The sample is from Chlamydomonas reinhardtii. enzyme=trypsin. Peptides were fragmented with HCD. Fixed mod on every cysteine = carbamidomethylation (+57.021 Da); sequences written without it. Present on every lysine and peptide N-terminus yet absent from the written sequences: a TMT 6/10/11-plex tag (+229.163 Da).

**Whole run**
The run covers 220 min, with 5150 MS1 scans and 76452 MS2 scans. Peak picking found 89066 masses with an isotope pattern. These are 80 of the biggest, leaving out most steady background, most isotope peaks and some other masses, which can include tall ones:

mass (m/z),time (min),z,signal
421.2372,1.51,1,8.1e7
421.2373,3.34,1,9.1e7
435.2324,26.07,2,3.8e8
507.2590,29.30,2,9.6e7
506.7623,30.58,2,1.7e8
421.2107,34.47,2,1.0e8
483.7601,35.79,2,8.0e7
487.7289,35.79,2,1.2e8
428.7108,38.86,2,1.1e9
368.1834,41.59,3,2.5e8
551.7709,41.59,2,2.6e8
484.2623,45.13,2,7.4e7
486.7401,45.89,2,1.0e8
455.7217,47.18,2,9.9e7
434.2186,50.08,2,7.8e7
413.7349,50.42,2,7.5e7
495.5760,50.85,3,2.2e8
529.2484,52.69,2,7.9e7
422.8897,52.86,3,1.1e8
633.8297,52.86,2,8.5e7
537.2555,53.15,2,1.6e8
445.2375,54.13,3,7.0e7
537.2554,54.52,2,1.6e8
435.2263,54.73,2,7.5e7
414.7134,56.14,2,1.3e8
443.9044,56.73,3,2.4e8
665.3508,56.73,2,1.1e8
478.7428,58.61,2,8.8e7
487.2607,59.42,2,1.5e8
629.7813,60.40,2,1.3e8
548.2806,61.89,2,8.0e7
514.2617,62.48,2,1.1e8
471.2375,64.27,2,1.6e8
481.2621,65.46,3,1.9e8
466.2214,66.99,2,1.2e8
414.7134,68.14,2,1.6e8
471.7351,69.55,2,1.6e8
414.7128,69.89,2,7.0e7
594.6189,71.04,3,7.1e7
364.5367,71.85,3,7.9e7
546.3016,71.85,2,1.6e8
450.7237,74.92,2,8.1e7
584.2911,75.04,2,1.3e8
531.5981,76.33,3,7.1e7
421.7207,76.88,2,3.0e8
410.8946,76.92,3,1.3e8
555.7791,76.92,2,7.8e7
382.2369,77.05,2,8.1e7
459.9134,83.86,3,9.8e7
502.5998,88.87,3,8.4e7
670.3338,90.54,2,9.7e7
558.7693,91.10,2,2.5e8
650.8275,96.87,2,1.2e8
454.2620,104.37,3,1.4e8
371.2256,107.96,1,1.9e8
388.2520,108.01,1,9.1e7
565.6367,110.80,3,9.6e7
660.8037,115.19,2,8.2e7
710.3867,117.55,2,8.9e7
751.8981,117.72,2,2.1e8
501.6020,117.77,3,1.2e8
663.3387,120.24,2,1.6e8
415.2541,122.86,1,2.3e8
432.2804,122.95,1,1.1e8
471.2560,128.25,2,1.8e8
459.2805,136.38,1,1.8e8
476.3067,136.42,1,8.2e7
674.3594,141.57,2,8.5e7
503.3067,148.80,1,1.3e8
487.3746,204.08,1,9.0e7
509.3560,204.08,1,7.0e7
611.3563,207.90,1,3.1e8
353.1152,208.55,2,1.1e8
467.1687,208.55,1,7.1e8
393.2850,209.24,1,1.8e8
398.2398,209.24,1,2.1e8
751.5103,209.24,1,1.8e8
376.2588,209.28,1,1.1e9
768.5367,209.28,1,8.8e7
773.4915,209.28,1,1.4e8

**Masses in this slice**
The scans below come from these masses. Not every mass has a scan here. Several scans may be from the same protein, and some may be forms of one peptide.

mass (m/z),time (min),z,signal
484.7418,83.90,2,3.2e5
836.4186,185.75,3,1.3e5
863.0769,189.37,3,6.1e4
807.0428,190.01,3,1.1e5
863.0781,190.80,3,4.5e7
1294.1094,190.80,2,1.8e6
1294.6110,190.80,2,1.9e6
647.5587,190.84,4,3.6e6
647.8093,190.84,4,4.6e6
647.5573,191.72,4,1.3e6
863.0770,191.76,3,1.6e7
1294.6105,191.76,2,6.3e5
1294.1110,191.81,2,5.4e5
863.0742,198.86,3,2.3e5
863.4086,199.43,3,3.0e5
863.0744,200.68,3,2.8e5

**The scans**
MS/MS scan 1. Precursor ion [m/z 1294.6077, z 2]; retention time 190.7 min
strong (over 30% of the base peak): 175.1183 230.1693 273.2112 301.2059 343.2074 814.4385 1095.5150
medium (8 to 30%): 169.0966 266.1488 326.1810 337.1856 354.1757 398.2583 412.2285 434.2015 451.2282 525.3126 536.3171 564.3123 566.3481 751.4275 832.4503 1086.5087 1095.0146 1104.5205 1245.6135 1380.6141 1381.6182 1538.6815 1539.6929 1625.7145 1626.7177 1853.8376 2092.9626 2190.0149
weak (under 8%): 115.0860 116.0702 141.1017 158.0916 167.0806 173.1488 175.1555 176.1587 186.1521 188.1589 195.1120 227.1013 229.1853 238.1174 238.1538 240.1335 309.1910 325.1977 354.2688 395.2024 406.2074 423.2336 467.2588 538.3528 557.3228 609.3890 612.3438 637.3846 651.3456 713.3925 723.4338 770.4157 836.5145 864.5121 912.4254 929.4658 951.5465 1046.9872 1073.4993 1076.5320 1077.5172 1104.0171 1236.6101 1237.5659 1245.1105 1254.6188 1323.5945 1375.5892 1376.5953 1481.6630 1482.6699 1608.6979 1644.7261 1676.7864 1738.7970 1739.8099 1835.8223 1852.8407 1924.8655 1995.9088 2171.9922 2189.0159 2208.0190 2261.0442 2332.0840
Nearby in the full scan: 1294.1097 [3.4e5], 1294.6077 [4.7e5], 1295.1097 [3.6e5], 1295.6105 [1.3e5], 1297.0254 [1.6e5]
Explained peaks:
| m/z | ion |
|---|---|
| 175.1183 | y1 |
| 343.2074 | y3 |
| 301.2059 | b1 |
| 398.2583 | b2 |
| 566.3481 | b4 |
| 637.3846 | b5 |
| 751.4275 | b6 |
| 864.5121 | b7 |
| 951.5465 | b8 |
| 158.0916 | y1-NH3 |
| 325.1977 | y3-H2O |
| 326.1810 | y3-NH3 |
| 412.2285 | y4-H3PO4 |
| 525.3126 | y5-H3PO4 |
| 612.3438 | y6-H3PO4 |
| 713.3925 | y7-H3PO4 |
| 814.4385 | y8-H3PO4 |
| 929.4658 | y9-H3PO4 |
| 1076.5320 | y10-H3PO4 |
| 1323.5945 | y12-H3PO4 |
| 1380.6141 | y13-H3PO4 |
| 1481.6630 | y14-H3PO4 |
| 1538.6815 | y15-H3PO4 |
| 1625.7145 | y16-H3PO4 |
| 1738.7970 | y17-H3PO4 |
| 1852.8407 | y18-H3PO4 |
| 2189.0159 | y22-H3PO4 |
| 1095.0146 | y22-H3PO4^2+ |
| 273.2112 | a1 |
| 538.3528 | a4 |
| 609.3890 | a5 |
| 723.4338 | a6 |
| 836.5145 | a7 |
| 1245.1105 | p-H3PO4^2+ |
| 141.1017 | internal PA-CO |
| 169.0966 | internal PA |
| 195.1120 | internal PP |
| 240.1335 | internal PAA |
| 266.1488 | internal PPA |
| 337.1856 | internal PPAA |
| 354.1757 | internal PAAN |
| 451.2282 | internal PPAAN |
| 467.2588 | internal PAANL |
| 564.3123 | internal PPAANL |
| 230.1693 | whole tag |
| 1095.5150 | y22-H3PO4^2+ iso1 |
| 1245.6135 | p-H3PO4^2+ iso1 |
| 1381.6182 | y13-H3PO4 iso1 |
| 1482.6699 | y14-H3PO4 iso1 |
| 1539.6929 | y15-H3PO4 iso1 |
| 1626.7177 | y16-H3PO4 iso1 |
| 1739.8099 | y17-H3PO4 iso1 |
| 1853.8376 | y18-H3PO4 iso1 |
| 2190.0149 | y22-H3PO4 iso1 |
Match: APPAANLSGTGSCFDTTSLS[Phospho]PAR as its M+1 isotope, secure, 99%
Source protein: Parkin-co-regulated gene product (PACRG, B1B601)

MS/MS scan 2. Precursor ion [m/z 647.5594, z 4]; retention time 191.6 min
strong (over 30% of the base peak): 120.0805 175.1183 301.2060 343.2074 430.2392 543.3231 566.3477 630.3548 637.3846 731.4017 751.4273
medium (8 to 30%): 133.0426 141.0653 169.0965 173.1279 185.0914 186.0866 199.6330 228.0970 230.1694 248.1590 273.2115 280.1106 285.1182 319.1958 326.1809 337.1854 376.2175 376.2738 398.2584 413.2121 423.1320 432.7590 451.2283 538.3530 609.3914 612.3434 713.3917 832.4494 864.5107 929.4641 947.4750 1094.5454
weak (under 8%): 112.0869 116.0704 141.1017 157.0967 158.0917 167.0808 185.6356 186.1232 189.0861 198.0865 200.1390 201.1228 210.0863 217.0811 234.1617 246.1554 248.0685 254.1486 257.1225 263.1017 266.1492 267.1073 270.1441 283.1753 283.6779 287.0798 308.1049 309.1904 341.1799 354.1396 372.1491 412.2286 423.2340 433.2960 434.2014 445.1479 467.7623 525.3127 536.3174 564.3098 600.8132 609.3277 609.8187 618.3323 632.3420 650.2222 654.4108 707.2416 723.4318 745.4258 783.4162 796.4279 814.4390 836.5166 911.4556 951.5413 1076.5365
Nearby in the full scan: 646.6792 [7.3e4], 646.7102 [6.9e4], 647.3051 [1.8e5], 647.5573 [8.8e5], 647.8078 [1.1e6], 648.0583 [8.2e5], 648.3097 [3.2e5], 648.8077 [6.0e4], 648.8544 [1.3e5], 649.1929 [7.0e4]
Explained peaks:
| m/z | ion |
|---|---|
| 175.1183 | y1 |
| 246.1554 | y2 |
| 343.2074 | y3 |
| 430.2392 | y4 |
| 543.3231 | y5 |
| 630.3548 | y6 |
| 731.4017 | y7 |
| 832.4494 | y8 |
| 947.4750 | y9 |
| 1094.5454 | y10 |
| 301.2060 | b1 |
| 398.2584 | b2 |
| 566.3477 | b4 |
| 637.3846 | b5 |
| 751.4273 | b6 |
| 864.5107 | b7 |
| 951.5413 | b8 |
| 158.0917 | y1-NH3 |
| 326.1809 | y3-NH3 |
| 412.2286 | y4-H2O |
| 413.2121 | y4-NH3 |
| 525.3127 | y5-H2O |
| 612.3434 | y6-H2O |
| 713.3917 | y7-H2O |
| 814.4390 | y8-H2O |
| 929.4641 | y9-H2O |
| 1076.5365 | y10-H2O |
| 273.2115 | a1 |
| 538.3530 | a4 |
| 609.3914 | a5 |
| 723.4318 | a6 |
| 836.5166 | a7 |
| 141.1017 | internal PA-CO |
| 157.0967 | internal SP-CO |
| 167.0808 | internal SP-H2O |
| 169.0965 | internal PA |
| 173.1279 | internal LS-CO |
| 185.0914 | internal SP |
| 186.0866 | internal AN |
| 189.0861 | internal TS |
| 201.1228 | internal LS |
| 217.0811 | internal DT |
| 248.0685 | internal SC |
| 257.1225 | internal AAN |
| 263.1017 | internal FD |
| 266.1492 | internal PPA |
| 280.1106 | internal CF-CO |
| 308.1049 | internal CF |
| 337.1854 | internal PPAA |
| 423.1320 | internal CFD |
| 451.2283 | internal PPAAN |
| 564.3098 | internal PPAANL |
| 112.0869 | imm. R-NH3 |
| 120.0805 | imm. F |
| 133.0426 | imm. C(cam) |
| 230.1694 | whole tag |
Match: APPAANLSGT[Phospho]GSCFDTTSLSPAR, uncertain, 50% / APPAANLSGTGS[Phospho]CFDTTSLSPAR, uncertain, 40% / APPAANLS[Phospho]GTGSCFDTTSLSPAR, outside chance, 5%
Source protein: Parkin-co-regulated gene product (PACRG, B1B601)

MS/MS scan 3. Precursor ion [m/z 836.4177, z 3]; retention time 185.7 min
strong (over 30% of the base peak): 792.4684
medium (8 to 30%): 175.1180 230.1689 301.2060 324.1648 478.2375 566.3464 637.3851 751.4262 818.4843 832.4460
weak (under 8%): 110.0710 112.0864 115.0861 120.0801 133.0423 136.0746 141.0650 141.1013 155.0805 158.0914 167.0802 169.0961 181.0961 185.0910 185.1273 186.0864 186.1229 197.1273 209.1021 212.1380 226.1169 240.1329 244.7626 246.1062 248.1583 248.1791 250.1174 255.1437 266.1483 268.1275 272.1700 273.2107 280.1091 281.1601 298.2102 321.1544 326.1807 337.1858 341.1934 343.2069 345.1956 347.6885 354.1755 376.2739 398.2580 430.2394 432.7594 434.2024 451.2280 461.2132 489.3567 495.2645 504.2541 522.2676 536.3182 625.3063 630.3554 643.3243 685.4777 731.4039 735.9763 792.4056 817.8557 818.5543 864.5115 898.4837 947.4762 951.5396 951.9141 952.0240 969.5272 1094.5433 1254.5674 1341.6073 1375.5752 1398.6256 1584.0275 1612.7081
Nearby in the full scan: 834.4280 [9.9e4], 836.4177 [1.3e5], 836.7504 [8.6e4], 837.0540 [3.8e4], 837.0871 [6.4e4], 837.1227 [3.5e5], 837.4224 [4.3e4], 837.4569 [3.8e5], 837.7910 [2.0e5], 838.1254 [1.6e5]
Explained peaks:
| m/z | ion |
|---|---|
| 175.1180 | y1 |
| 343.2069 | y3 |
| 430.2394 | y4 |
| 630.3554 | y6 |
| 731.4039 | y7 |
| 832.4460 | y8 |
| 947.4762 | y9 |
| 1094.5433 | y10 |
| 1254.5674 | y11 |
| 1341.6073 | y12 |
| 1398.6256 | y13 |
| 301.2060 | b1 |
| 398.2580 | b2 |
| 566.3464 | b4 |
| 637.3851 | b5 |
| 751.4262 | b6 |
| 864.5115 | b7 |
| 951.5396 | b8 |
| 158.0914 | y1-NH3 |
| 326.1807 | y3-NH3 |
| 273.2107 | a1 |
| 240.1329 | internal PAA |
| 246.1062 | internal SGT |
| 266.1483 | internal PPA |
| 337.1858 | internal PPAA |
| 354.1755 | internal PAAN |
| 451.2280 | internal PPAAN |
| 112.0864 | imm. R-NH3 |
| 120.0801 | imm. F |
| 133.0423 | imm. C(cam) |
| 230.1689 | whole tag |
Match: APPAANLSGTGSCFDTTSLSPAR, probable, 95%
Source protein: Parkin-co-regulated gene product (PACRG, B1B601)

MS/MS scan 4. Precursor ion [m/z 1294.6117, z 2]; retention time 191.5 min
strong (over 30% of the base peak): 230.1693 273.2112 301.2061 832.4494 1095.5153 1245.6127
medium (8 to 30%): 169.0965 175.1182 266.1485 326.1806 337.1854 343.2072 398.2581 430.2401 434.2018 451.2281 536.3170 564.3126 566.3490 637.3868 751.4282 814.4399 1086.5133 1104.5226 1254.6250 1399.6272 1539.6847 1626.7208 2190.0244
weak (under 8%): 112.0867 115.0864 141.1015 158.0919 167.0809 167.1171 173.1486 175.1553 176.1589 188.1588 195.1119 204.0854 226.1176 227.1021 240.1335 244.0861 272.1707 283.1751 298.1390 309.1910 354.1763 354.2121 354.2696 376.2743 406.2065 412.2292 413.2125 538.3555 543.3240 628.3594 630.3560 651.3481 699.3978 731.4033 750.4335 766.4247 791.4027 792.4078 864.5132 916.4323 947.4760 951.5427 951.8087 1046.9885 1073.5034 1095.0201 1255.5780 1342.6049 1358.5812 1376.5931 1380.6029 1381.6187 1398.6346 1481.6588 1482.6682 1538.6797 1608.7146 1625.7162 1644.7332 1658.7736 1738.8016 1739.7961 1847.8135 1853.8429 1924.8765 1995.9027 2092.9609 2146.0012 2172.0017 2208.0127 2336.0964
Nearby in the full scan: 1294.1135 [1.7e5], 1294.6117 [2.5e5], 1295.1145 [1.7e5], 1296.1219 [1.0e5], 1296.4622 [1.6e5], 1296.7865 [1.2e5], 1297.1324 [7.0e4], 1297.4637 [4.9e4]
Explained peaks:
| m/z | ion |
|---|---|
| 175.1182 | y1 |
| 343.2072 | y3 |
| 430.2401 | y4 |
| 543.3240 | y5 |
| 630.3560 | y6 |
| 731.4033 | y7 |
| 832.4494 | y8 |
| 947.4760 | y9 |
| 1398.6346 | y13 |
| 301.2061 | b1 |
| 398.2581 | b2 |
| 566.3490 | b4 |
| 637.3868 | b5 |
| 751.4282 | b6 |
| 864.5132 | b7 |
| 951.5427 | b8 |
| 158.0919 | y1-NH3 |
| 326.1806 | y3-NH3 |
| 412.2292 | y4-H2O |
| 413.2125 | y4-NH3 |
| 814.4399 | y8-H2O |
| 1481.6588 | y14-H3PO4 |
| 1538.6797 | y15-H3PO4 |
| 1625.7162 | y16-H3PO4 |
| 1738.8016 | y17-H3PO4 |
| 1095.0201 | y22-H3PO4^2+ |
| 273.2112 | a1 |
| 538.3555 | a4 |
| 240.1335 | internal PAA |
| 266.1485 | internal PPA |
| 337.1854 | internal PPAA |
| 354.1763 | internal PAAN |
| 451.2281 | internal PPAAN |
| 564.3126 | internal PPAANL |
| 112.0867 | imm. R-NH3 |
| 230.1693 | whole tag |
| 1095.5153 | y22-H3PO4^2+ iso1 |
| 1399.6272 | y13 iso1 |
| 1482.6682 | y14-H3PO4 iso1 |
| 1539.6847 | y15-H3PO4 iso1 |
| 1626.7208 | y16-H3PO4 iso1 |
| 1739.7961 | y17-H3PO4 iso1 |
Match: APPAANLSGT[Phospho]GSCFDTTSLSPAR as its M+1 isotope, probable, 85% / APPAANLSGTGS[Phospho]CFDTTSLSPAR as its M+1 isotope, outside chance, 10%
Source protein: Parkin-co-regulated gene product (PACRG, B1B601)

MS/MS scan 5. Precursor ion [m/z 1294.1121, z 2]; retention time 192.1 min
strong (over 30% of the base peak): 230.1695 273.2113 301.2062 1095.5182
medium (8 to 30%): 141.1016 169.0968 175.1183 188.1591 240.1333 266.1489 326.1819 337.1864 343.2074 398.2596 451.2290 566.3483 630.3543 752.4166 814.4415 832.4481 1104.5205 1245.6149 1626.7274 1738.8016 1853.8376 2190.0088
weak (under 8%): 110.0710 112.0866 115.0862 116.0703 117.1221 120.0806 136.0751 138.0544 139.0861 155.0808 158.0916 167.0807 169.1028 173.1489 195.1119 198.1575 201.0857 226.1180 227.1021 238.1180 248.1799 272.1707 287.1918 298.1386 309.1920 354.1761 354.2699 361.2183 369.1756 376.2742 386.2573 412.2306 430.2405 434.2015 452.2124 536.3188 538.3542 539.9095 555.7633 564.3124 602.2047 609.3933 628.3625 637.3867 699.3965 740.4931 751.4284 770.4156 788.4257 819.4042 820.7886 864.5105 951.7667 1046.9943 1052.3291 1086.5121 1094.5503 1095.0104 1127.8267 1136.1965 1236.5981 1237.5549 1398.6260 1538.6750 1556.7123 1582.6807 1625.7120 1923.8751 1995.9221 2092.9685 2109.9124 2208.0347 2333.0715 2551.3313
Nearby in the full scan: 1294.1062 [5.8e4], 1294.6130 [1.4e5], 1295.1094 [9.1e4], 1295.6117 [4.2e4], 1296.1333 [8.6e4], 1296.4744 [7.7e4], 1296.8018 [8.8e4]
Relative to scan 3, this peptide measures about 79.98 Da heavier. Shared peaks include that scan's b7, y1, y3, y4, y6, y8, y10 and y13.
Explained peaks:
| m/z | ion |
|---|---|
| 175.1183 | y1 |
| 343.2074 | y3 |
| 430.2405 | y4 |
| 630.3543 | y6 |
| 832.4481 | y8 |
| 1094.5503 | y10 |
| 1398.6260 | y13 |
| 301.2062 | b1 |
| 398.2596 | b2 |
| 566.3483 | b4 |
| 637.3867 | b5 |
| 751.4284 | b6 |
| 864.5105 | b7 |
| 158.0916 | y1-NH3 |
| 326.1819 | y3-NH3 |
| 412.2306 | y4-H2O |
| 814.4415 | y8-H2O |
| 1237.5549 | y11-NH3 |
| 1538.6750 | y15-H2O |
| 1625.7120 | y16-H3PO4 |
| 1738.8016 | y17-H3PO4 |
| 1923.8751 | y19-H3PO4 |
| 1095.0104 | y22-H3PO4^2+ |
| 273.2113 | a1 |
| 538.3542 | a4 |
| 609.3933 | a5 |
| 240.1333 | internal PAA |
| 266.1489 | internal PPA |
| 337.1864 | internal PPAA |
| 354.1761 | internal PAAN |
| 451.2290 | internal PPAAN |
| 564.3124 | internal PPAANL |
| 112.0866 | imm. R-NH3 |
| 120.0806 | imm. F |
| 230.1695 | whole tag |
Match: APPAANLS[Phospho]GTGSCFDTTSLSPAR, probable, 85% / APPAANLSGT[Phospho]GSCFDTTSLSPAR, outside chance, 15%
Source protein: Parkin-co-regulated gene product (PACRG, B1B601)

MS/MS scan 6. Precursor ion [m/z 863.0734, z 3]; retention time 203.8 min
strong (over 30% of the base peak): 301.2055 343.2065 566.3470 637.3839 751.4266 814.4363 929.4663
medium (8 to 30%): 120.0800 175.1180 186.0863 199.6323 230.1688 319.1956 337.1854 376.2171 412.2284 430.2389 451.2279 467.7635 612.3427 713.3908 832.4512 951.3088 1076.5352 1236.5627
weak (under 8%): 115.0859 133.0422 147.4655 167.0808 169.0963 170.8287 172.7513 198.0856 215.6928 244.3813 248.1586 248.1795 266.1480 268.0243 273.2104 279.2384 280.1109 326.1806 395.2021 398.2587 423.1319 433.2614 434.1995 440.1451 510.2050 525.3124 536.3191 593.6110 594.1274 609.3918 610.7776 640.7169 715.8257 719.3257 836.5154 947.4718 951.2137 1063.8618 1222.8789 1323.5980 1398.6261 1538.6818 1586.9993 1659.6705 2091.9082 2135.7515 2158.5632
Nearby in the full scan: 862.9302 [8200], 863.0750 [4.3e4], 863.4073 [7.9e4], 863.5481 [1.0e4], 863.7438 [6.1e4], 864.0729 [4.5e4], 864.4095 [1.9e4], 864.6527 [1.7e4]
The same neutral mass as scan 5, in a different charge state, but 12 min later. A modification may sit on another residue here, which would move the fragments between the two sites. The peaks in common include that scan's b1, b2, b4, b5, b6, y1 and y3.
Explained peaks:
| m/z | ion |
|---|---|
| 175.1180 | y1 |
| 343.2065 | y3 |
| 510.2050 | y4 |
| 301.2055 | b1 |
| 398.2587 | b2 |
| 566.3470 | b4 |
| 637.3839 | b5 |
| 751.4266 | b6 |
| 326.1806 | y3-NH3 |
| 412.2284 | y4-H3PO4 |
| 525.3124 | y5-H3PO4 |
| 612.3427 | y6-H3PO4 |
| 713.3908 | y7-H3PO4 |
| 814.4363 | y8-H3PO4 |
| 929.4663 | y9-H3PO4 |
| 1076.5352 | y10-H3PO4 |
| 1236.5627 | y11-H3PO4 |
| 1323.5980 | y12-H3PO4 |
| 1538.6818 | y15-H3PO4 |
| 273.2104 | a1 |
| 609.3918 | a5 |
| 169.0963 | internal PA |
| 186.0863 | internal AN |
| 266.1480 | internal PPA |
| 337.1854 | internal PPAA |
| 423.1319 | internal CFD |
| 451.2279 | internal PPAAN |
| 120.0800 | imm. F |
| 133.0422 | imm. C(cam) |
| 230.1688 | whole tag |
Match: APPAANLSGTGSCFDTTSLS[Phospho]PAR, probable, 95%
Source protein: Parkin-co-regulated gene product (PACRG, B1B601)

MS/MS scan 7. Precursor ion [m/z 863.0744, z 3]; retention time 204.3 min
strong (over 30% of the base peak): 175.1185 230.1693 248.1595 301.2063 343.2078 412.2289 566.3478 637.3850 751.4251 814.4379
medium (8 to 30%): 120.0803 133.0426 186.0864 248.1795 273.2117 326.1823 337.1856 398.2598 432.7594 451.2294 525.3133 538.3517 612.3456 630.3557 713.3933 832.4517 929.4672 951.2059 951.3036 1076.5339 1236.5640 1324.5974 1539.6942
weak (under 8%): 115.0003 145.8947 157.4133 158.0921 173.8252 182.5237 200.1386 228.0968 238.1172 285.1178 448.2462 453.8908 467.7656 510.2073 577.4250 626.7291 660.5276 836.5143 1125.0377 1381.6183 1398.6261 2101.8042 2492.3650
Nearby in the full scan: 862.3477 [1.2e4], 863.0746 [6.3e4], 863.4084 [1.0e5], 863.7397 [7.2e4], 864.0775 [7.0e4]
The same precursor as scan 6. The peaks in common include that scan's b1, b2, b4, b5, b6, y1, y3 and y4.
Explained peaks:
| m/z | ion |
|---|---|
| 175.1185 | y1 |
| 343.2078 | y3 |
| 510.2073 | y4 |
| 301.2063 | b1 |
| 398.2598 | b2 |
| 566.3478 | b4 |
| 637.3850 | b5 |
| 751.4251 | b6 |
| 158.0921 | y1-NH3 |
| 326.1823 | y3-NH3 |
| 412.2289 | y4-H3PO4 |
| 525.3133 | y5-H3PO4 |
| 612.3456 | y6-H3PO4 |
| 713.3933 | y7-H3PO4 |
| 814.4379 | y8-H3PO4 |
| 929.4672 | y9-H3PO4 |
| 1076.5339 | y10-H3PO4 |
| 1236.5640 | y11-H3PO4 |
| 273.2117 | a1 |
| 538.3517 | a4 |
| 186.0864 | internal AN |
| 337.1856 | internal PPAA |
| 451.2294 | internal PPAAN |
| 120.0803 | imm. F |
| 133.0426 | imm. C(cam) |
| 230.1693 | whole tag |
Match: APPAANLSGTGSCFDTTSLS[Phospho]PAR, secure, 99%
Source protein: Parkin-co-regulated gene product (PACRG, B1B601)

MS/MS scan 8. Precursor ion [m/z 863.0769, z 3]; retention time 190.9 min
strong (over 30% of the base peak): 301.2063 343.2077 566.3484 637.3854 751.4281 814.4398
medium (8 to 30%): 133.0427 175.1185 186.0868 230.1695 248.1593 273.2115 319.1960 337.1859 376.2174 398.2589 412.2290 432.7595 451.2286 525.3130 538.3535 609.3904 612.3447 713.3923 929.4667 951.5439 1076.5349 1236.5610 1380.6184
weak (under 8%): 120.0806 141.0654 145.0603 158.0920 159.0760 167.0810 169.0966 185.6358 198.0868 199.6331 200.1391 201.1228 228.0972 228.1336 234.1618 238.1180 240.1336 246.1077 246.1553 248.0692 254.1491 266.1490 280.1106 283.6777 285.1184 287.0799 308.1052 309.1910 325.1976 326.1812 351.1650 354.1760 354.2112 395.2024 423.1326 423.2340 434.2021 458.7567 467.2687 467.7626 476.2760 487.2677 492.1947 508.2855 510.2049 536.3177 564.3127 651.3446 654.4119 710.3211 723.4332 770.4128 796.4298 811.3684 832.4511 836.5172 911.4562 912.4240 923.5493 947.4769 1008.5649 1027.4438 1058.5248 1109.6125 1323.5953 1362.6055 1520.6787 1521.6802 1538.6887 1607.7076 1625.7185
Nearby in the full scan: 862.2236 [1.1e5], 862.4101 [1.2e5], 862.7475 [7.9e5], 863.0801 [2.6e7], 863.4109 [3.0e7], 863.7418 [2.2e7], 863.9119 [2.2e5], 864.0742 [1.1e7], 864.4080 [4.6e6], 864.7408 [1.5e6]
Same neutral mass as scan 5, at another charge. A modification may sit on another residue here, which would move the fragments between the two sites. The peaks in common include scan 5's b1, b2, b4, b5, b6, y1 and y3.
Explained peaks:
| m/z | ion |
|---|---|
| 175.1185 | y1 |
| 246.1553 | y2 |
| 343.2077 | y3 |
| 510.2049 | y4 |
| 710.3211 | y6 |
| 811.3684 | y7 |
| 912.4240 | y8 |
| 1027.4438 | y9 |
| 301.2063 | b1 |
| 398.2589 | b2 |
| 566.3484 | b4 |
| 637.3854 | b5 |
| 751.4281 | b6 |
| 951.5439 | b8 |
| 1008.5649 | b9 |
| 1109.6125 | b10 |
| 158.0920 | y1-NH3 |
| 325.1976 | y3-H2O |
| 326.1812 | y3-NH3 |
| 412.2290 | y4-H3PO4 |
| 492.1947 | y4-H2O |
| 525.3130 | y5-H3PO4 |
| 612.3447 | y6-H3PO4 |
| 713.3923 | y7-H3PO4 |
| 814.4398 | y8-H3PO4 |
| 929.4667 | y9-H3PO4 |
| 1076.5349 | y10-H3PO4 |
| 1236.5610 | y11-H3PO4 |
| 1323.5953 | y12-H3PO4 |
| 1380.6184 | y13-H3PO4 |
| 1538.6887 | y15-H3PO4 |
| 1625.7185 | y16-H3PO4 |
| 273.2115 | a1 |
| 538.3535 | a4 |
| 609.3904 | a5 |
| 723.4332 | a6 |
| 923.5493 | a8 |
| 141.0654 | internal GT-H2O |
| 145.0603 | internal SG |
| 159.0760 | internal GT |
| 169.0966 | internal PA |
| 186.0868 | internal AN |
| 200.1391 | internal NL-CO |
| 201.1228 | internal LS |
| 228.0972 | internal SGT-H2O |
| 228.1336 | internal NL |
| 240.1336 | internal PAA |
| 246.1077 | internal SGT |
| 248.0692 | internal SC |
| 266.1490 | internal PPA |
| 280.1106 | internal CF-CO |
| 308.1052 | internal CF |
| 337.1859 | internal PPAA |
| 354.1760 | internal PAAN |
| 423.1326 | internal CFD |
| 451.2286 | internal PPAAN |
| 564.3127 | internal PPAANL |
| 120.0806 | imm. F |
| 133.0427 | imm. C(cam) |
| 230.1695 | whole tag |
Match: APPAANLSGTGSCFDTTSLS[Phospho]PAR, secure, 99%
Source protein: Parkin-co-regulated gene product (PACRG, B1B601)

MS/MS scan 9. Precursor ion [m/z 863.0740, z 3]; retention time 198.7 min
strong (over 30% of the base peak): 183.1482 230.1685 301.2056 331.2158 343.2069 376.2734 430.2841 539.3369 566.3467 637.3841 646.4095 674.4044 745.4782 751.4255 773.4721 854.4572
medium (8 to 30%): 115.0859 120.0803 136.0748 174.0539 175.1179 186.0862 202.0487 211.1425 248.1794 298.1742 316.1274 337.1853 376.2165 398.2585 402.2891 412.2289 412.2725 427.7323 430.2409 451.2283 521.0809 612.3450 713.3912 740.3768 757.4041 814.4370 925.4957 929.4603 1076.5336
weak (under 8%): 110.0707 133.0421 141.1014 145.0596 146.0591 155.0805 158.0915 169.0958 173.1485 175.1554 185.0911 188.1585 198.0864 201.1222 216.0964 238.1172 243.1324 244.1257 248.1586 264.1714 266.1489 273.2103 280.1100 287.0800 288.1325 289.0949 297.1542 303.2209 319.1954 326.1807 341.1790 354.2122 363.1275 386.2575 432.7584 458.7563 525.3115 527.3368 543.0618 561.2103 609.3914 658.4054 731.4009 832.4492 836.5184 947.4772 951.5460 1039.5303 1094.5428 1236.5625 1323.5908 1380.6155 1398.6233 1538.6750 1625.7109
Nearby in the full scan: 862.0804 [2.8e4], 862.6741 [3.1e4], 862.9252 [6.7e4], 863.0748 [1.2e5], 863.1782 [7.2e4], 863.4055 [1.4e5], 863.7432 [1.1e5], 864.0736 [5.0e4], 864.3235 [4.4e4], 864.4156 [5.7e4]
Explained peaks:
| m/z | ion |
|---|---|
| 175.1179 | y1 |
| 343.2069 | y3 |
| 301.2056 | b1 |
| 398.2585 | b2 |
| 566.3467 | b4 |
| 637.3841 | b5 |
| 751.4255 | b6 |
| 951.5460 | b8 |
| 158.0915 | y1-NH3 |
| 326.1807 | y3-NH3 |
| 412.2289 | y4-H3PO4 |
| 525.3115 | y5-H3PO4 |
| 612.3450 | y6-H3PO4 |
| 713.3912 | y7-H3PO4 |
| 814.4370 | y8-H3PO4 |
| 929.4603 | y9-H3PO4 |
| 1076.5336 | y10-H3PO4 |
| 1236.5625 | y11-H3PO4 |
| 1323.5908 | y12-H3PO4 |
| 1380.6155 | y13-H3PO4 |
| 1538.6750 | y15-H3PO4 |
| 1625.7109 | y16-H3PO4 |
| 273.2103 | a1 |
| 609.3914 | a5 |
| 198.0864 | internal GTG-H2O |
| 216.0964 | internal GTG |
| 266.1489 | internal PPA |
| 337.1853 | internal PPAA |
| 451.2283 | internal PPAAN |
| 120.0803 | imm. F |
| 133.0421 | imm. C(cam) |
| 230.1685 | whole tag |
Match: APPAANLSGTGSCFDTTSLS[Phospho]PAR, outside chance, 35% / APPAANLSGT[Phospho]GSCFDTTSLSPAR, outside chance, 30% / APPAANLSGTGS[Phospho]CFDTTSLSPAR, outside chance, 15% / APPAANLSGTGSCFDTTS[Phospho]LSPAR, outside chance, 5%
Source protein: Parkin-co-regulated gene product (PACRG, B1B601)

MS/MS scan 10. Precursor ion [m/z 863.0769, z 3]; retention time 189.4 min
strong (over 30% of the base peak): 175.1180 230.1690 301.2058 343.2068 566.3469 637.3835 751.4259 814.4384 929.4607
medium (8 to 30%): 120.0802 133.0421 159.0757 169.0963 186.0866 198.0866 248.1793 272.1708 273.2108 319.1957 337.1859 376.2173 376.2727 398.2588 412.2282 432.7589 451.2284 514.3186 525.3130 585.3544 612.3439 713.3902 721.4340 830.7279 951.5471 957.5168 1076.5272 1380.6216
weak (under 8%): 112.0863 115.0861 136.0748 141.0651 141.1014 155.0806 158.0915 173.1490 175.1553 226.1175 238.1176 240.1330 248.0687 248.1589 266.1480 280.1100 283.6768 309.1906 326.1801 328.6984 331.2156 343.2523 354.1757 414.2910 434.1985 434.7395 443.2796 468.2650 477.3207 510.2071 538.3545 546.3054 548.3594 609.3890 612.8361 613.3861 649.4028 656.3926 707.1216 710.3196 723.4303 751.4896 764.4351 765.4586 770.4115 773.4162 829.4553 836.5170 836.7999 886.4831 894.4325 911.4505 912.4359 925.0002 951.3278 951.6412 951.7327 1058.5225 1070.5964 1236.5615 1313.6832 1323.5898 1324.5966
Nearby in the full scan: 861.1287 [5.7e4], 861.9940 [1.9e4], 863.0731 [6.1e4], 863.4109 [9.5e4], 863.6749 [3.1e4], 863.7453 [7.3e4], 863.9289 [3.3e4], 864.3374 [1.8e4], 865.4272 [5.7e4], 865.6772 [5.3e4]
The same precursor as scan 8, but 2 min earlier. Shared peaks include scan 8's b4, b5, b6, b8, y1, y3, y4 and y6.
Explained peaks:
| m/z | ion |
|---|---|
| 175.1180 | y1 |
| 343.2068 | y3 |
| 510.2071 | y4 |
| 710.3196 | y6 |
| 301.2058 | b1 |
| 398.2588 | b2 |
| 566.3469 | b4 |
| 637.3835 | b5 |
| 751.4259 | b6 |
| 951.5471 | b8 |
| 158.0915 | y1-NH3 |
| 326.1801 | y3-NH3 |
| 412.2282 | y4-H3PO4 |
| 525.3130 | y5-H3PO4 |
| 612.3439 | y6-H3PO4 |
| 713.3902 | y7-H3PO4 |
| 814.4384 | y8-H3PO4 |
| 929.4607 | y9-H3PO4 |
| 1076.5272 | y10-H3PO4 |
| 1236.5615 | y11-H3PO4 |
| 1323.5898 | y12-H3PO4 |
| 1380.6216 | y13-H3PO4 |
| 273.2108 | a1 |
| 538.3545 | a4 |
| 609.3890 | a5 |
| 723.4303 | a6 |
| 141.0651 | internal GT-H2O |
| 141.1014 | internal PA-CO |
| 159.0757 | internal GT |
| 169.0963 | internal PA |
| 186.0866 | internal AN |
| 240.1330 | internal PAA |
| 248.0687 | internal SC |
| 266.1480 | internal PPA |
| 337.1859 | internal PPAA |
| 354.1757 | internal PAAN |
| 451.2284 | internal PPAAN |
| 112.0863 | imm. R-NH3 |
| 120.0802 | imm. F |
| 133.0421 | imm. C(cam) |
| 230.1690 | whole tag |
| 1324.5966 | y12-H3PO4 iso1 |
Match: APPAANLSGTGSCFDTTSLS[Phospho]PAR, secure, 99%
Source protein: Parkin-co-regulated gene product (PACRG, B1B601)

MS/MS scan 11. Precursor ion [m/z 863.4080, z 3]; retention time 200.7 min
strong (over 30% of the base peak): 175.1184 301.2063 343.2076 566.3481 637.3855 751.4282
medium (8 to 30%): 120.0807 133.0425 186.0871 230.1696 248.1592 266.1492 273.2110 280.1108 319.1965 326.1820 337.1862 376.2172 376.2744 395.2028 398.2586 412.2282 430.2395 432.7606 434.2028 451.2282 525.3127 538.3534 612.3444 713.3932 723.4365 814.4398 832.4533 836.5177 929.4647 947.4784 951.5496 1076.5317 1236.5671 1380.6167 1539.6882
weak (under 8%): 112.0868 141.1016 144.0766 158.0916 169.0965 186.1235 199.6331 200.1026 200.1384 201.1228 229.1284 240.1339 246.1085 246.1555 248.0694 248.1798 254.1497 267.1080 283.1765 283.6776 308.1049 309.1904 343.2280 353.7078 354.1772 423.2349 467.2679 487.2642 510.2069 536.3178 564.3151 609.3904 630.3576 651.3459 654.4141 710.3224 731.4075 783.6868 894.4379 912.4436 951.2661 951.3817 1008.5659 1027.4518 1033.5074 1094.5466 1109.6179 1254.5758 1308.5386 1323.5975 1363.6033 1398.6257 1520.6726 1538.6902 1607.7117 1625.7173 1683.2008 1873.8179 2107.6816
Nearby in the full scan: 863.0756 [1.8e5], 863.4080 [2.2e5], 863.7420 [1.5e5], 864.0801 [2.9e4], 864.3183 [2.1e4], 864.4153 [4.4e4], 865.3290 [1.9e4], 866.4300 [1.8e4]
Explained peaks:
| m/z | ion |
|---|---|
| 175.1184 | y1 |
| 246.1555 | y2 |
| 343.2076 | y3 |
| 510.2069 | y4 |
| 710.3224 | y6 |
| 1027.4518 | y9 |
| 301.2063 | b1 |
| 398.2586 | b2 |
| 566.3481 | b4 |
| 637.3855 | b5 |
| 751.4282 | b6 |
| 951.5496 | b8 |
| 1008.5659 | b9 |
| 1109.6179 | b10 |
| 158.0916 | y1-NH3 |
| 229.1284 | y2-NH3 |
| 326.1820 | y3-NH3 |
| 412.2282 | y4-H3PO4 |
| 525.3127 | y5-H3PO4 |
| 612.3444 | y6-H3PO4 |
| 713.3932 | y7-H3PO4 |
| 814.4398 | y8-H3PO4 |
| 929.4647 | y9-H3PO4 |
| 1076.5317 | y10-H3PO4 |
| 1236.5671 | y11-H3PO4 |
| 1323.5975 | y12-H3PO4 |
| 1380.6167 | y13-H3PO4 |
| 1538.6902 | y15-H3PO4 |
| 1625.7173 | y16-H3PO4 |
| 273.2110 | a1 |
| 538.3534 | a4 |
| 609.3904 | a5 |
| 723.4365 | a6 |
| 141.1016 | internal PA-CO |
| 169.0965 | internal PA |
| 186.0871 | internal AN |
| 201.1228 | internal LS |
| 240.1339 | internal PAA |
| 246.1085 | internal SGT |
| 248.0694 | internal SC |
| 266.1492 | internal PPA |
| 280.1108 | internal CF-CO |
| 308.1049 | internal CF |
| 337.1862 | internal PPAA |
| 354.1772 | internal PAAN |
| 451.2282 | internal PPAAN |
| 564.3151 | internal PPAANL |
| 112.0868 | imm. R-NH3 |
| 120.0807 | imm. F |
| 133.0425 | imm. C(cam) |
| 230.1696 | whole tag |
| 1539.6882 | y15-H3PO4 iso1 |
Match: APPAANLSGTGSCFDTTSLS[Phospho]PAR as its M+1 isotope, probable, 95%
Source protein: Parkin-co-regulated gene product (PACRG, B1B601)

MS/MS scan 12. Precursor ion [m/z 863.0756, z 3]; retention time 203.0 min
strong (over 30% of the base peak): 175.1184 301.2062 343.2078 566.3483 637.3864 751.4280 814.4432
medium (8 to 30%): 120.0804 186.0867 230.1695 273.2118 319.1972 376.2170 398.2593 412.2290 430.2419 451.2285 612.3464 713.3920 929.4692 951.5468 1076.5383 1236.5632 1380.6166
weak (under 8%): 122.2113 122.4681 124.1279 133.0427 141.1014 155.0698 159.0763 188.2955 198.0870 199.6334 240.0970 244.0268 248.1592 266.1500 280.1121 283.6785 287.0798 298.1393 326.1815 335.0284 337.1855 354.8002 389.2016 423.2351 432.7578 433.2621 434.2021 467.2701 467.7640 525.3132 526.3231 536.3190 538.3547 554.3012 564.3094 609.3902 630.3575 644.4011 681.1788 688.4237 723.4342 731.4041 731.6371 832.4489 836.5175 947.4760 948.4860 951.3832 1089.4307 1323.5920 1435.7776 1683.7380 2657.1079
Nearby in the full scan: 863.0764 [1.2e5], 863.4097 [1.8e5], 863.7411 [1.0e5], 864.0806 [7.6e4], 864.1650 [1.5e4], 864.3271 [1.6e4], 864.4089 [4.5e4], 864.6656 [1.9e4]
Same precursor as scan 7. Recurring here: that scan's b1, b2, b4, b5, b6, y1 and y3.
Explained peaks:
| m/z | ion |
|---|---|
| 175.1184 | y1 |
| 343.2078 | y3 |
| 301.2062 | b1 |
| 398.2593 | b2 |
| 566.3483 | b4 |
| 637.3864 | b5 |
| 751.4280 | b6 |
| 951.5468 | b8 |
| 326.1815 | y3-NH3 |
| 412.2290 | y4-H3PO4 |
| 525.3132 | y5-H3PO4 |
| 612.3464 | y6-H3PO4 |
| 713.3920 | y7-H3PO4 |
| 814.4432 | y8-H3PO4 |
| 929.4692 | y9-H3PO4 |
| 1076.5383 | y10-H3PO4 |
| 1236.5632 | y11-H3PO4 |
| 1323.5920 | y12-H3PO4 |
| 1380.6166 | y13-H3PO4 |
| 273.2118 | a1 |
| 538.3547 | a4 |
| 609.3902 | a5 |
| 723.4342 | a6 |
| 159.0763 | internal GT |
| 186.0867 | internal AN |
| 266.1500 | internal PPA |
| 337.1855 | internal PPAA |
| 451.2285 | internal PPAAN |
| 564.3094 | internal PPAANL |
| 120.0804 | imm. F |
| 133.0427 | imm. C(cam) |
| 230.1695 | whole tag |
Match: APPAANLSGTGSCFDTTSLS[Phospho]PAR, favoured, 75% / APPAANLSGTGSCFDT[Phospho]TSLSPAR, outside chance, 10% / APPAANLSGTGSCFDTT[Phospho]SLSPAR, outside chance, 5% / APPAANLSGTGSCFDTTS[Phospho]LSPAR, outside chance, 5%
Source protein: Parkin-co-regulated gene product (PACRG, B1B601)

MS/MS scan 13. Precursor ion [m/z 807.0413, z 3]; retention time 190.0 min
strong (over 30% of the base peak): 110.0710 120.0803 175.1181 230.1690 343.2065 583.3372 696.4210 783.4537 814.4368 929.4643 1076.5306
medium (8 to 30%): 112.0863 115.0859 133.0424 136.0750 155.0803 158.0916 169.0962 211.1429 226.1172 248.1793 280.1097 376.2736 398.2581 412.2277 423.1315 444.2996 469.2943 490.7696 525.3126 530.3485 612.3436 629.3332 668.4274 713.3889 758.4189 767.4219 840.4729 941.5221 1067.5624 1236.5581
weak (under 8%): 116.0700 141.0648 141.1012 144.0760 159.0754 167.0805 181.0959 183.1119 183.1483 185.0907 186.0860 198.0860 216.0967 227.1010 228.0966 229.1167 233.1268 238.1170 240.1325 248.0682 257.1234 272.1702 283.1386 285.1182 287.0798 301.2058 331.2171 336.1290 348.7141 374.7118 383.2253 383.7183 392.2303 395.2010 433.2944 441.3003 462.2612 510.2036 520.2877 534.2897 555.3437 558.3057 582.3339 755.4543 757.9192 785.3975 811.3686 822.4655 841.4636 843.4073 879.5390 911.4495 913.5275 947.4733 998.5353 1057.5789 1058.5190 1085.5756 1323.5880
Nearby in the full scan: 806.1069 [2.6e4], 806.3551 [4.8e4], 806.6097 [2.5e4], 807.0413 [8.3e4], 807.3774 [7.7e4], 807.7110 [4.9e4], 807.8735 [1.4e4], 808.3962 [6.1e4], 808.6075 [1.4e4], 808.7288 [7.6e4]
Compared with scan 6, this peptide measures about 168.10 Da lighter. Shared peaks include that scan's y1, y3 and y4. Shifted by that mass: that scan's b4 to 398.2581 (b2 here), b5 to 469.2943 (b3 here), b6 to 583.3372 (b4 here).
Explained peaks:
| m/z | ion |
|---|---|
| 175.1181 | y1 |
| 343.2065 | y3 |
| 510.2036 | y4 |
| 811.3686 | y7 |
| 398.2581 | b2 |
| 469.2943 | b3 |
| 583.3372 | b4 |
| 696.4210 | b5 |
| 783.4537 | b6 |
| 840.4729 | b7 |
| 941.5221 | b8 |
| 998.5353 | b9 |
| 1085.5756 | b10 |
| 158.0916 | y1-NH3 |
| 412.2277 | y4-H3PO4 |
| 525.3126 | y5-H3PO4 |
| 612.3436 | y6-H3PO4 |
| 713.3889 | y7-H3PO4 |
| 814.4368 | y8-H3PO4 |
| 929.4643 | y9-H3PO4 |
| 1076.5306 | y10-H3PO4 |
| 1236.5581 | y11-H3PO4 |
| 1323.5880 | y12-H3PO4 |
| 822.4655 | b7-H2O |
| 1067.5624 | b10-H2O |
| 441.3003 | a3 |
| 555.3437 | a4 |
| 668.4274 | a5 |
| 755.4543 | a6 |
| 913.5275 | a8 |
| 1057.5789 | a10 |
| 141.0648 | internal GT-H2O |
| 141.1012 | internal PA-CO |
| 159.0754 | internal GT |
| 169.0962 | internal PA |
| 186.0860 | internal AN |
| 198.0860 | internal GTG-H2O |
| 216.0967 | internal GTG |
| 248.0682 | internal SC |
| 257.1234 | internal AAN |
| 423.1315 | internal CFD |
| 112.0863 | imm. R-NH3 |
| 120.0803 | imm. F |
| 133.0424 | imm. C(cam) |
| 230.1690 | whole tag |
Match: PAANLSGTGSCFDTTSLS[Phospho]PAR, secure, 99%
Source protein: Parkin-co-regulated gene product (PACRG, B1B601)

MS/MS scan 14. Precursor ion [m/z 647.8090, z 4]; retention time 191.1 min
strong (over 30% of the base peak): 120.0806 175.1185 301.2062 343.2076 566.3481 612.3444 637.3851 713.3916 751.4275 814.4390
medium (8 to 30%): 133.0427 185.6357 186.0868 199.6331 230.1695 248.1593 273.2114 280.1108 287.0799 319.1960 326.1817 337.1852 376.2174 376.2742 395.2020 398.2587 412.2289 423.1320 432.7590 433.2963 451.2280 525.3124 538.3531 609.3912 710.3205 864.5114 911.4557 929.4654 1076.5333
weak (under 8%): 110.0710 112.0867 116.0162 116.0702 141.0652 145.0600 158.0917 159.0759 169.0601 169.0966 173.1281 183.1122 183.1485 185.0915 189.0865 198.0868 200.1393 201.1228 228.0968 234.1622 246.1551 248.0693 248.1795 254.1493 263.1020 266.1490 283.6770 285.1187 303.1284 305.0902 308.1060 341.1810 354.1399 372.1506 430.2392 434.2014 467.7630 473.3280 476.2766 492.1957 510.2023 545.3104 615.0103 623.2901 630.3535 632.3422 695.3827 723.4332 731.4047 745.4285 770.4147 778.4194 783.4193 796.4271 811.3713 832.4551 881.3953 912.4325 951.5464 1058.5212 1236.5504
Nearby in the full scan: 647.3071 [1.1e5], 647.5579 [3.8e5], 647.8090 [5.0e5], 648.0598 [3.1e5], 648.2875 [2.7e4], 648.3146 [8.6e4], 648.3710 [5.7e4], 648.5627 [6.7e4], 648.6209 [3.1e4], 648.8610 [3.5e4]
Explained peaks:
| m/z | ion |
|---|---|
| 175.1185 | y1 |
| 246.1551 | y2 |
| 343.2076 | y3 |
| 510.2023 | y4 |
| 623.2901 | y5 |
| 710.3205 | y6 |
| 811.3713 | y7 |
| 301.2062 | b1 |
| 398.2587 | b2 |
| 566.3481 | b4 |
| 637.3851 | b5 |
| 751.4275 | b6 |
| 864.5114 | b7 |
| 951.5464 | b8 |
| 158.0917 | y1-NH3 |
| 326.1817 | y3-NH3 |
| 412.2289 | y4-H3PO4 |
| 492.1957 | y4-H2O |
| 525.3124 | y5-H3PO4 |
| 612.3444 | y6-H3PO4 |
| 713.3916 | y7-H3PO4 |
| 814.4390 | y8-H3PO4 |
| 929.4654 | y9-H3PO4 |
| 1076.5333 | y10-H3PO4 |
| 273.2114 | a1 |
| 538.3531 | a4 |
| 609.3912 | a5 |
| 723.4332 | a6 |
| 141.0652 | internal GT-H2O |
| 145.0600 | internal SG |
| 159.0759 | internal GT |
| 169.0966 | internal PA |
| 173.1281 | internal LS-CO |
| 183.1122 | internal LS-H2O |
| 186.0868 | internal AN |
| 189.0865 | internal TS |
| 201.1228 | internal LS |
| 248.0693 | internal SC |
| 263.1020 | internal FD |
| 266.1490 | internal PPA |
| 280.1108 | internal CF-CO |
| 287.0799 | internal GSC-H2O |
| 303.1284 | internal SGTG |
| 305.0902 | internal GSC |
| 308.1060 | internal CF |
| 337.1852 | internal PPAA |
| 423.1320 | internal CFD |
| 451.2280 | internal PPAAN |
| 112.0867 | imm. R-NH3 |
| 120.0806 | imm. F |
| 133.0427 | imm. C(cam) |
| 230.1695 | whole tag |
Match: APPAANLSGTGSCFDTTSLS[Phospho]PAR as its M+1 isotope, secure, 99%
Source protein: Parkin-co-regulated gene product (PACRG, B1B601)

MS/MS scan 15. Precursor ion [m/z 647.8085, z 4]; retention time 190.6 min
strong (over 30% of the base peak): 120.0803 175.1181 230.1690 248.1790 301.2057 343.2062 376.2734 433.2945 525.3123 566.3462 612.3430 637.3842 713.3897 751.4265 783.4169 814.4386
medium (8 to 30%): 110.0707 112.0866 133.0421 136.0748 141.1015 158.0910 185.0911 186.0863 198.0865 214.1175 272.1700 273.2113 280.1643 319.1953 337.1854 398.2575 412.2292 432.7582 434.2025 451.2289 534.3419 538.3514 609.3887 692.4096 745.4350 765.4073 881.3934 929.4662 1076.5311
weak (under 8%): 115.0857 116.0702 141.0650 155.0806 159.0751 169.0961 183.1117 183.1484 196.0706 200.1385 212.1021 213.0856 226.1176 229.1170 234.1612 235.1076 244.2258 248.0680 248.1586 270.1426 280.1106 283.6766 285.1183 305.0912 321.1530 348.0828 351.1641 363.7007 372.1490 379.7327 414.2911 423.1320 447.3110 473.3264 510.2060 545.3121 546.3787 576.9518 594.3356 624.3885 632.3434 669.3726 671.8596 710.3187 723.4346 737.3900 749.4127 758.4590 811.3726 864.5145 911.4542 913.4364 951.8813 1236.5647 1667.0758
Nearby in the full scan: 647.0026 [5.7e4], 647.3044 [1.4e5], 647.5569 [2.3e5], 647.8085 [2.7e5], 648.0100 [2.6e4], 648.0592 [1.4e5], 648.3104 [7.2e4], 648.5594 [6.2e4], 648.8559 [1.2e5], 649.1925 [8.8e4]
Explained peaks:
| m/z | ion |
|---|---|
| 175.1181 | y1 |
| 343.2062 | y3 |
| 510.2060 | y4 |
| 710.3187 | y6 |
| 811.3726 | y7 |
| 301.2057 | b1 |
| 398.2575 | b2 |
| 566.3462 | b4 |
| 637.3842 | b5 |
| 751.4265 | b6 |
| 864.5145 | b7 |
| 158.0910 | y1-NH3 |
| 412.2292 | y4-H3PO4 |
| 525.3123 | y5-H3PO4 |
| 612.3430 | y6-H3PO4 |
| 713.3897 | y7-H3PO4 |
| 814.4386 | y8-H3PO4 |
| 929.4662 | y9-H3PO4 |
| 1076.5311 | y10-H3PO4 |
| 1236.5647 | y11-H3PO4 |
| 273.2113 | a1 |
| 538.3514 | a4 |
| 609.3887 | a5 |
| 723.4346 | a6 |
| 141.0650 | internal GT-H2O |
| 141.1015 | internal PA-CO |
| 159.0751 | internal GT |
| 169.0961 | internal PA |
| 186.0863 | internal AN |
| 248.0680 | internal SC |
| 305.0912 | internal GSC |
| 337.1854 | internal PPAA |
| 423.1320 | internal CFD |
| 451.2289 | internal PPAAN |
| 112.0866 | imm. R-NH3 |
| 120.0803 | imm. F |
| 133.0421 | imm. C(cam) |
| 230.1690 | whole tag |
Match: APPAANLSGTGSCFDTTSLS[Phospho]PAR as its M+1 isotope, secure, 99%
Source protein: Parkin-co-regulated gene product (PACRG, B1B601)

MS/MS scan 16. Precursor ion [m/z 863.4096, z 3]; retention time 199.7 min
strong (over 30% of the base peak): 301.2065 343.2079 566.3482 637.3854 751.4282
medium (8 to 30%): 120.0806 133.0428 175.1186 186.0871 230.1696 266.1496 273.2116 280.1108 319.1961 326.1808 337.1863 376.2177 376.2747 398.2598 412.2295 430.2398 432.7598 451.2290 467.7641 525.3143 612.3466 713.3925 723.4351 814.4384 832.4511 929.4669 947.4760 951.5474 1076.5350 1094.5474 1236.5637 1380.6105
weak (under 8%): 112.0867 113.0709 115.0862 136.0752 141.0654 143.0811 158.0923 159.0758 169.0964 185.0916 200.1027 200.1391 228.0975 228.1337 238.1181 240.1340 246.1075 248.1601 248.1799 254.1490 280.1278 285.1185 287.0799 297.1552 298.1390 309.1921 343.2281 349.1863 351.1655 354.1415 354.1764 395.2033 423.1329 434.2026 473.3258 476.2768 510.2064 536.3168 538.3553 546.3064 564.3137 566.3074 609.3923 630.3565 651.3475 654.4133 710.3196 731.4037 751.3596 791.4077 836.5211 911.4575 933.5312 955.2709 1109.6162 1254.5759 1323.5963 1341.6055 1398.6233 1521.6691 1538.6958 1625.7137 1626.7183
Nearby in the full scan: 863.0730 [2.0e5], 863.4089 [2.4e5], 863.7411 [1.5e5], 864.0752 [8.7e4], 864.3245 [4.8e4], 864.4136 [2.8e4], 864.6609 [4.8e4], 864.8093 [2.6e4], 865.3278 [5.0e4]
Explained peaks:
| m/z | ion |
|---|---|
| 175.1186 | y1 |
| 343.2079 | y3 |
| 510.2064 | y4 |
| 710.3196 | y6 |
| 301.2065 | b1 |
| 398.2598 | b2 |
| 566.3482 | b4 |
| 637.3854 | b5 |
| 751.4282 | b6 |
| 951.5474 | b8 |
| 1109.6162 | b10 |
| 158.0923 | y1-NH3 |
| 326.1808 | y3-NH3 |
| 412.2295 | y4-H3PO4 |
| 525.3143 | y5-H3PO4 |
| 612.3466 | y6-H3PO4 |
| 713.3925 | y7-H3PO4 |
| 814.4384 | y8-H3PO4 |
| 929.4669 | y9-H3PO4 |
| 1076.5350 | y10-H3PO4 |
| 1236.5637 | y11-H3PO4 |
| 1323.5963 | y12-H3PO4 |
| 1380.6105 | y13-H3PO4 |
| 1538.6958 | y15-H3PO4 |
| 1625.7137 | y16-H3PO4 |
| 933.5312 | b8-H2O |
| 273.2116 | a1 |
| 538.3553 | a4 |
| 609.3923 | a5 |
| 723.4351 | a6 |
| 115.0862 | internal AA-CO |
| 141.0654 | internal GT-H2O |
| 143.0811 | internal AA |
| 159.0758 | internal GT |
| 169.0964 | internal PA |
| 186.0871 | internal AN |
| 200.1391 | internal NL-CO |
| 228.0975 | internal SGT-H2O |
| 228.1337 | internal NL |
| 240.1340 | internal PAA |
| 246.1075 | internal SGT |
| 266.1496 | internal PPA |
| 337.1863 | internal PPAA |
| 354.1764 | internal PAAN |
| 423.1329 | internal CFD |
| 451.2290 | internal PPAAN |
| 564.3137 | internal PPAANL |
| 112.0867 | imm. R-NH3 |
| 120.0806 | imm. F |
| 133.0428 | imm. C(cam) |
| 230.1696 | whole tag |
| 1626.7183 | y16-H3PO4 iso1 |
Match: APPAANLSGTGSCFDTTSLS[Phospho]PAR as its M+1 isotope, outside chance, 35% / APPAANLSGT[Phospho]GSCFDTTSLSPAR as its M+1 isotope, outside chance, 30% / APPAANLSGTGS[Phospho]CFDTTSLSPAR as its M+1 isotope, outside chance, 30%
Source protein: Parkin-co-regulated gene product (PACRG, B1B601)

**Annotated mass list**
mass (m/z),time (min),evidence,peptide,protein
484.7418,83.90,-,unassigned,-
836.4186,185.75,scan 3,APPAANLSGTGSCFDTTSLSPAR,PACRG
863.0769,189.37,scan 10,APPAANLSGTGSCFDTTSLS[Phospho]PAR,PACRG
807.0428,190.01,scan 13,PAANLSGTGSCFDTTSLS[Phospho]PAR,PACRG
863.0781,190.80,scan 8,APPAANLSGTGSCFDTTSLS[Phospho]PAR,PACRG
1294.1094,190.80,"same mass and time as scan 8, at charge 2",APPAANLSGTGSCFDTTSLS[Phospho]PAR,PACRG
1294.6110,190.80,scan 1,APPAANLSGTGSCFDTTSLS[Phospho]PAR as its M+1 isotope,PACRG
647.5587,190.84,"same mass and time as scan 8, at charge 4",APPAANLSGTGSCFDTTSLS[Phospho]PAR,PACRG
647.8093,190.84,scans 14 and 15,APPAANLSGTGSCFDTTSLS[Phospho]PAR as its M+1 isotope,PACRG
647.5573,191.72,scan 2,APPAANLSGT[Phospho]GSCFDTTSLSPAR (site uncertain),PACRG
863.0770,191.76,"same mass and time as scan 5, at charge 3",APPAANLS[Phospho]GTGSCFDTTSLSPAR (site uncertain),PACRG
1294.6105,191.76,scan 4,APPAANLSGT[Phospho]GSCFDTTSLSPAR as its M+1 isotope (site uncertain),PACRG
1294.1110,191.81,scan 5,APPAANLS[Phospho]GTGSCFDTTSLSPAR (site uncertain),PACRG
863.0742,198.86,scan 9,APPAANLSGTGSCFDTTSLS[Phospho]PAR (site uncertain),PACRG
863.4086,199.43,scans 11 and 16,APPAANLSGTGSCFDTTSLS[Phospho]PAR as its M+1 isotope,PACRG
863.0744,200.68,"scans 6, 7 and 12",APPAANLSGTGSCFDTTSLS[Phospho]PAR,PACRG

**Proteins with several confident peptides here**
- Scans 1, 2, 3, 4, 5, 6, 7, 8, 9, 10, 11, 12, 13, 14, 15 and 16: 2 peptides of Parkin-co-regulated gene product (PACRG, B1B601). These scans cover residues 23-45 of its 307 residues.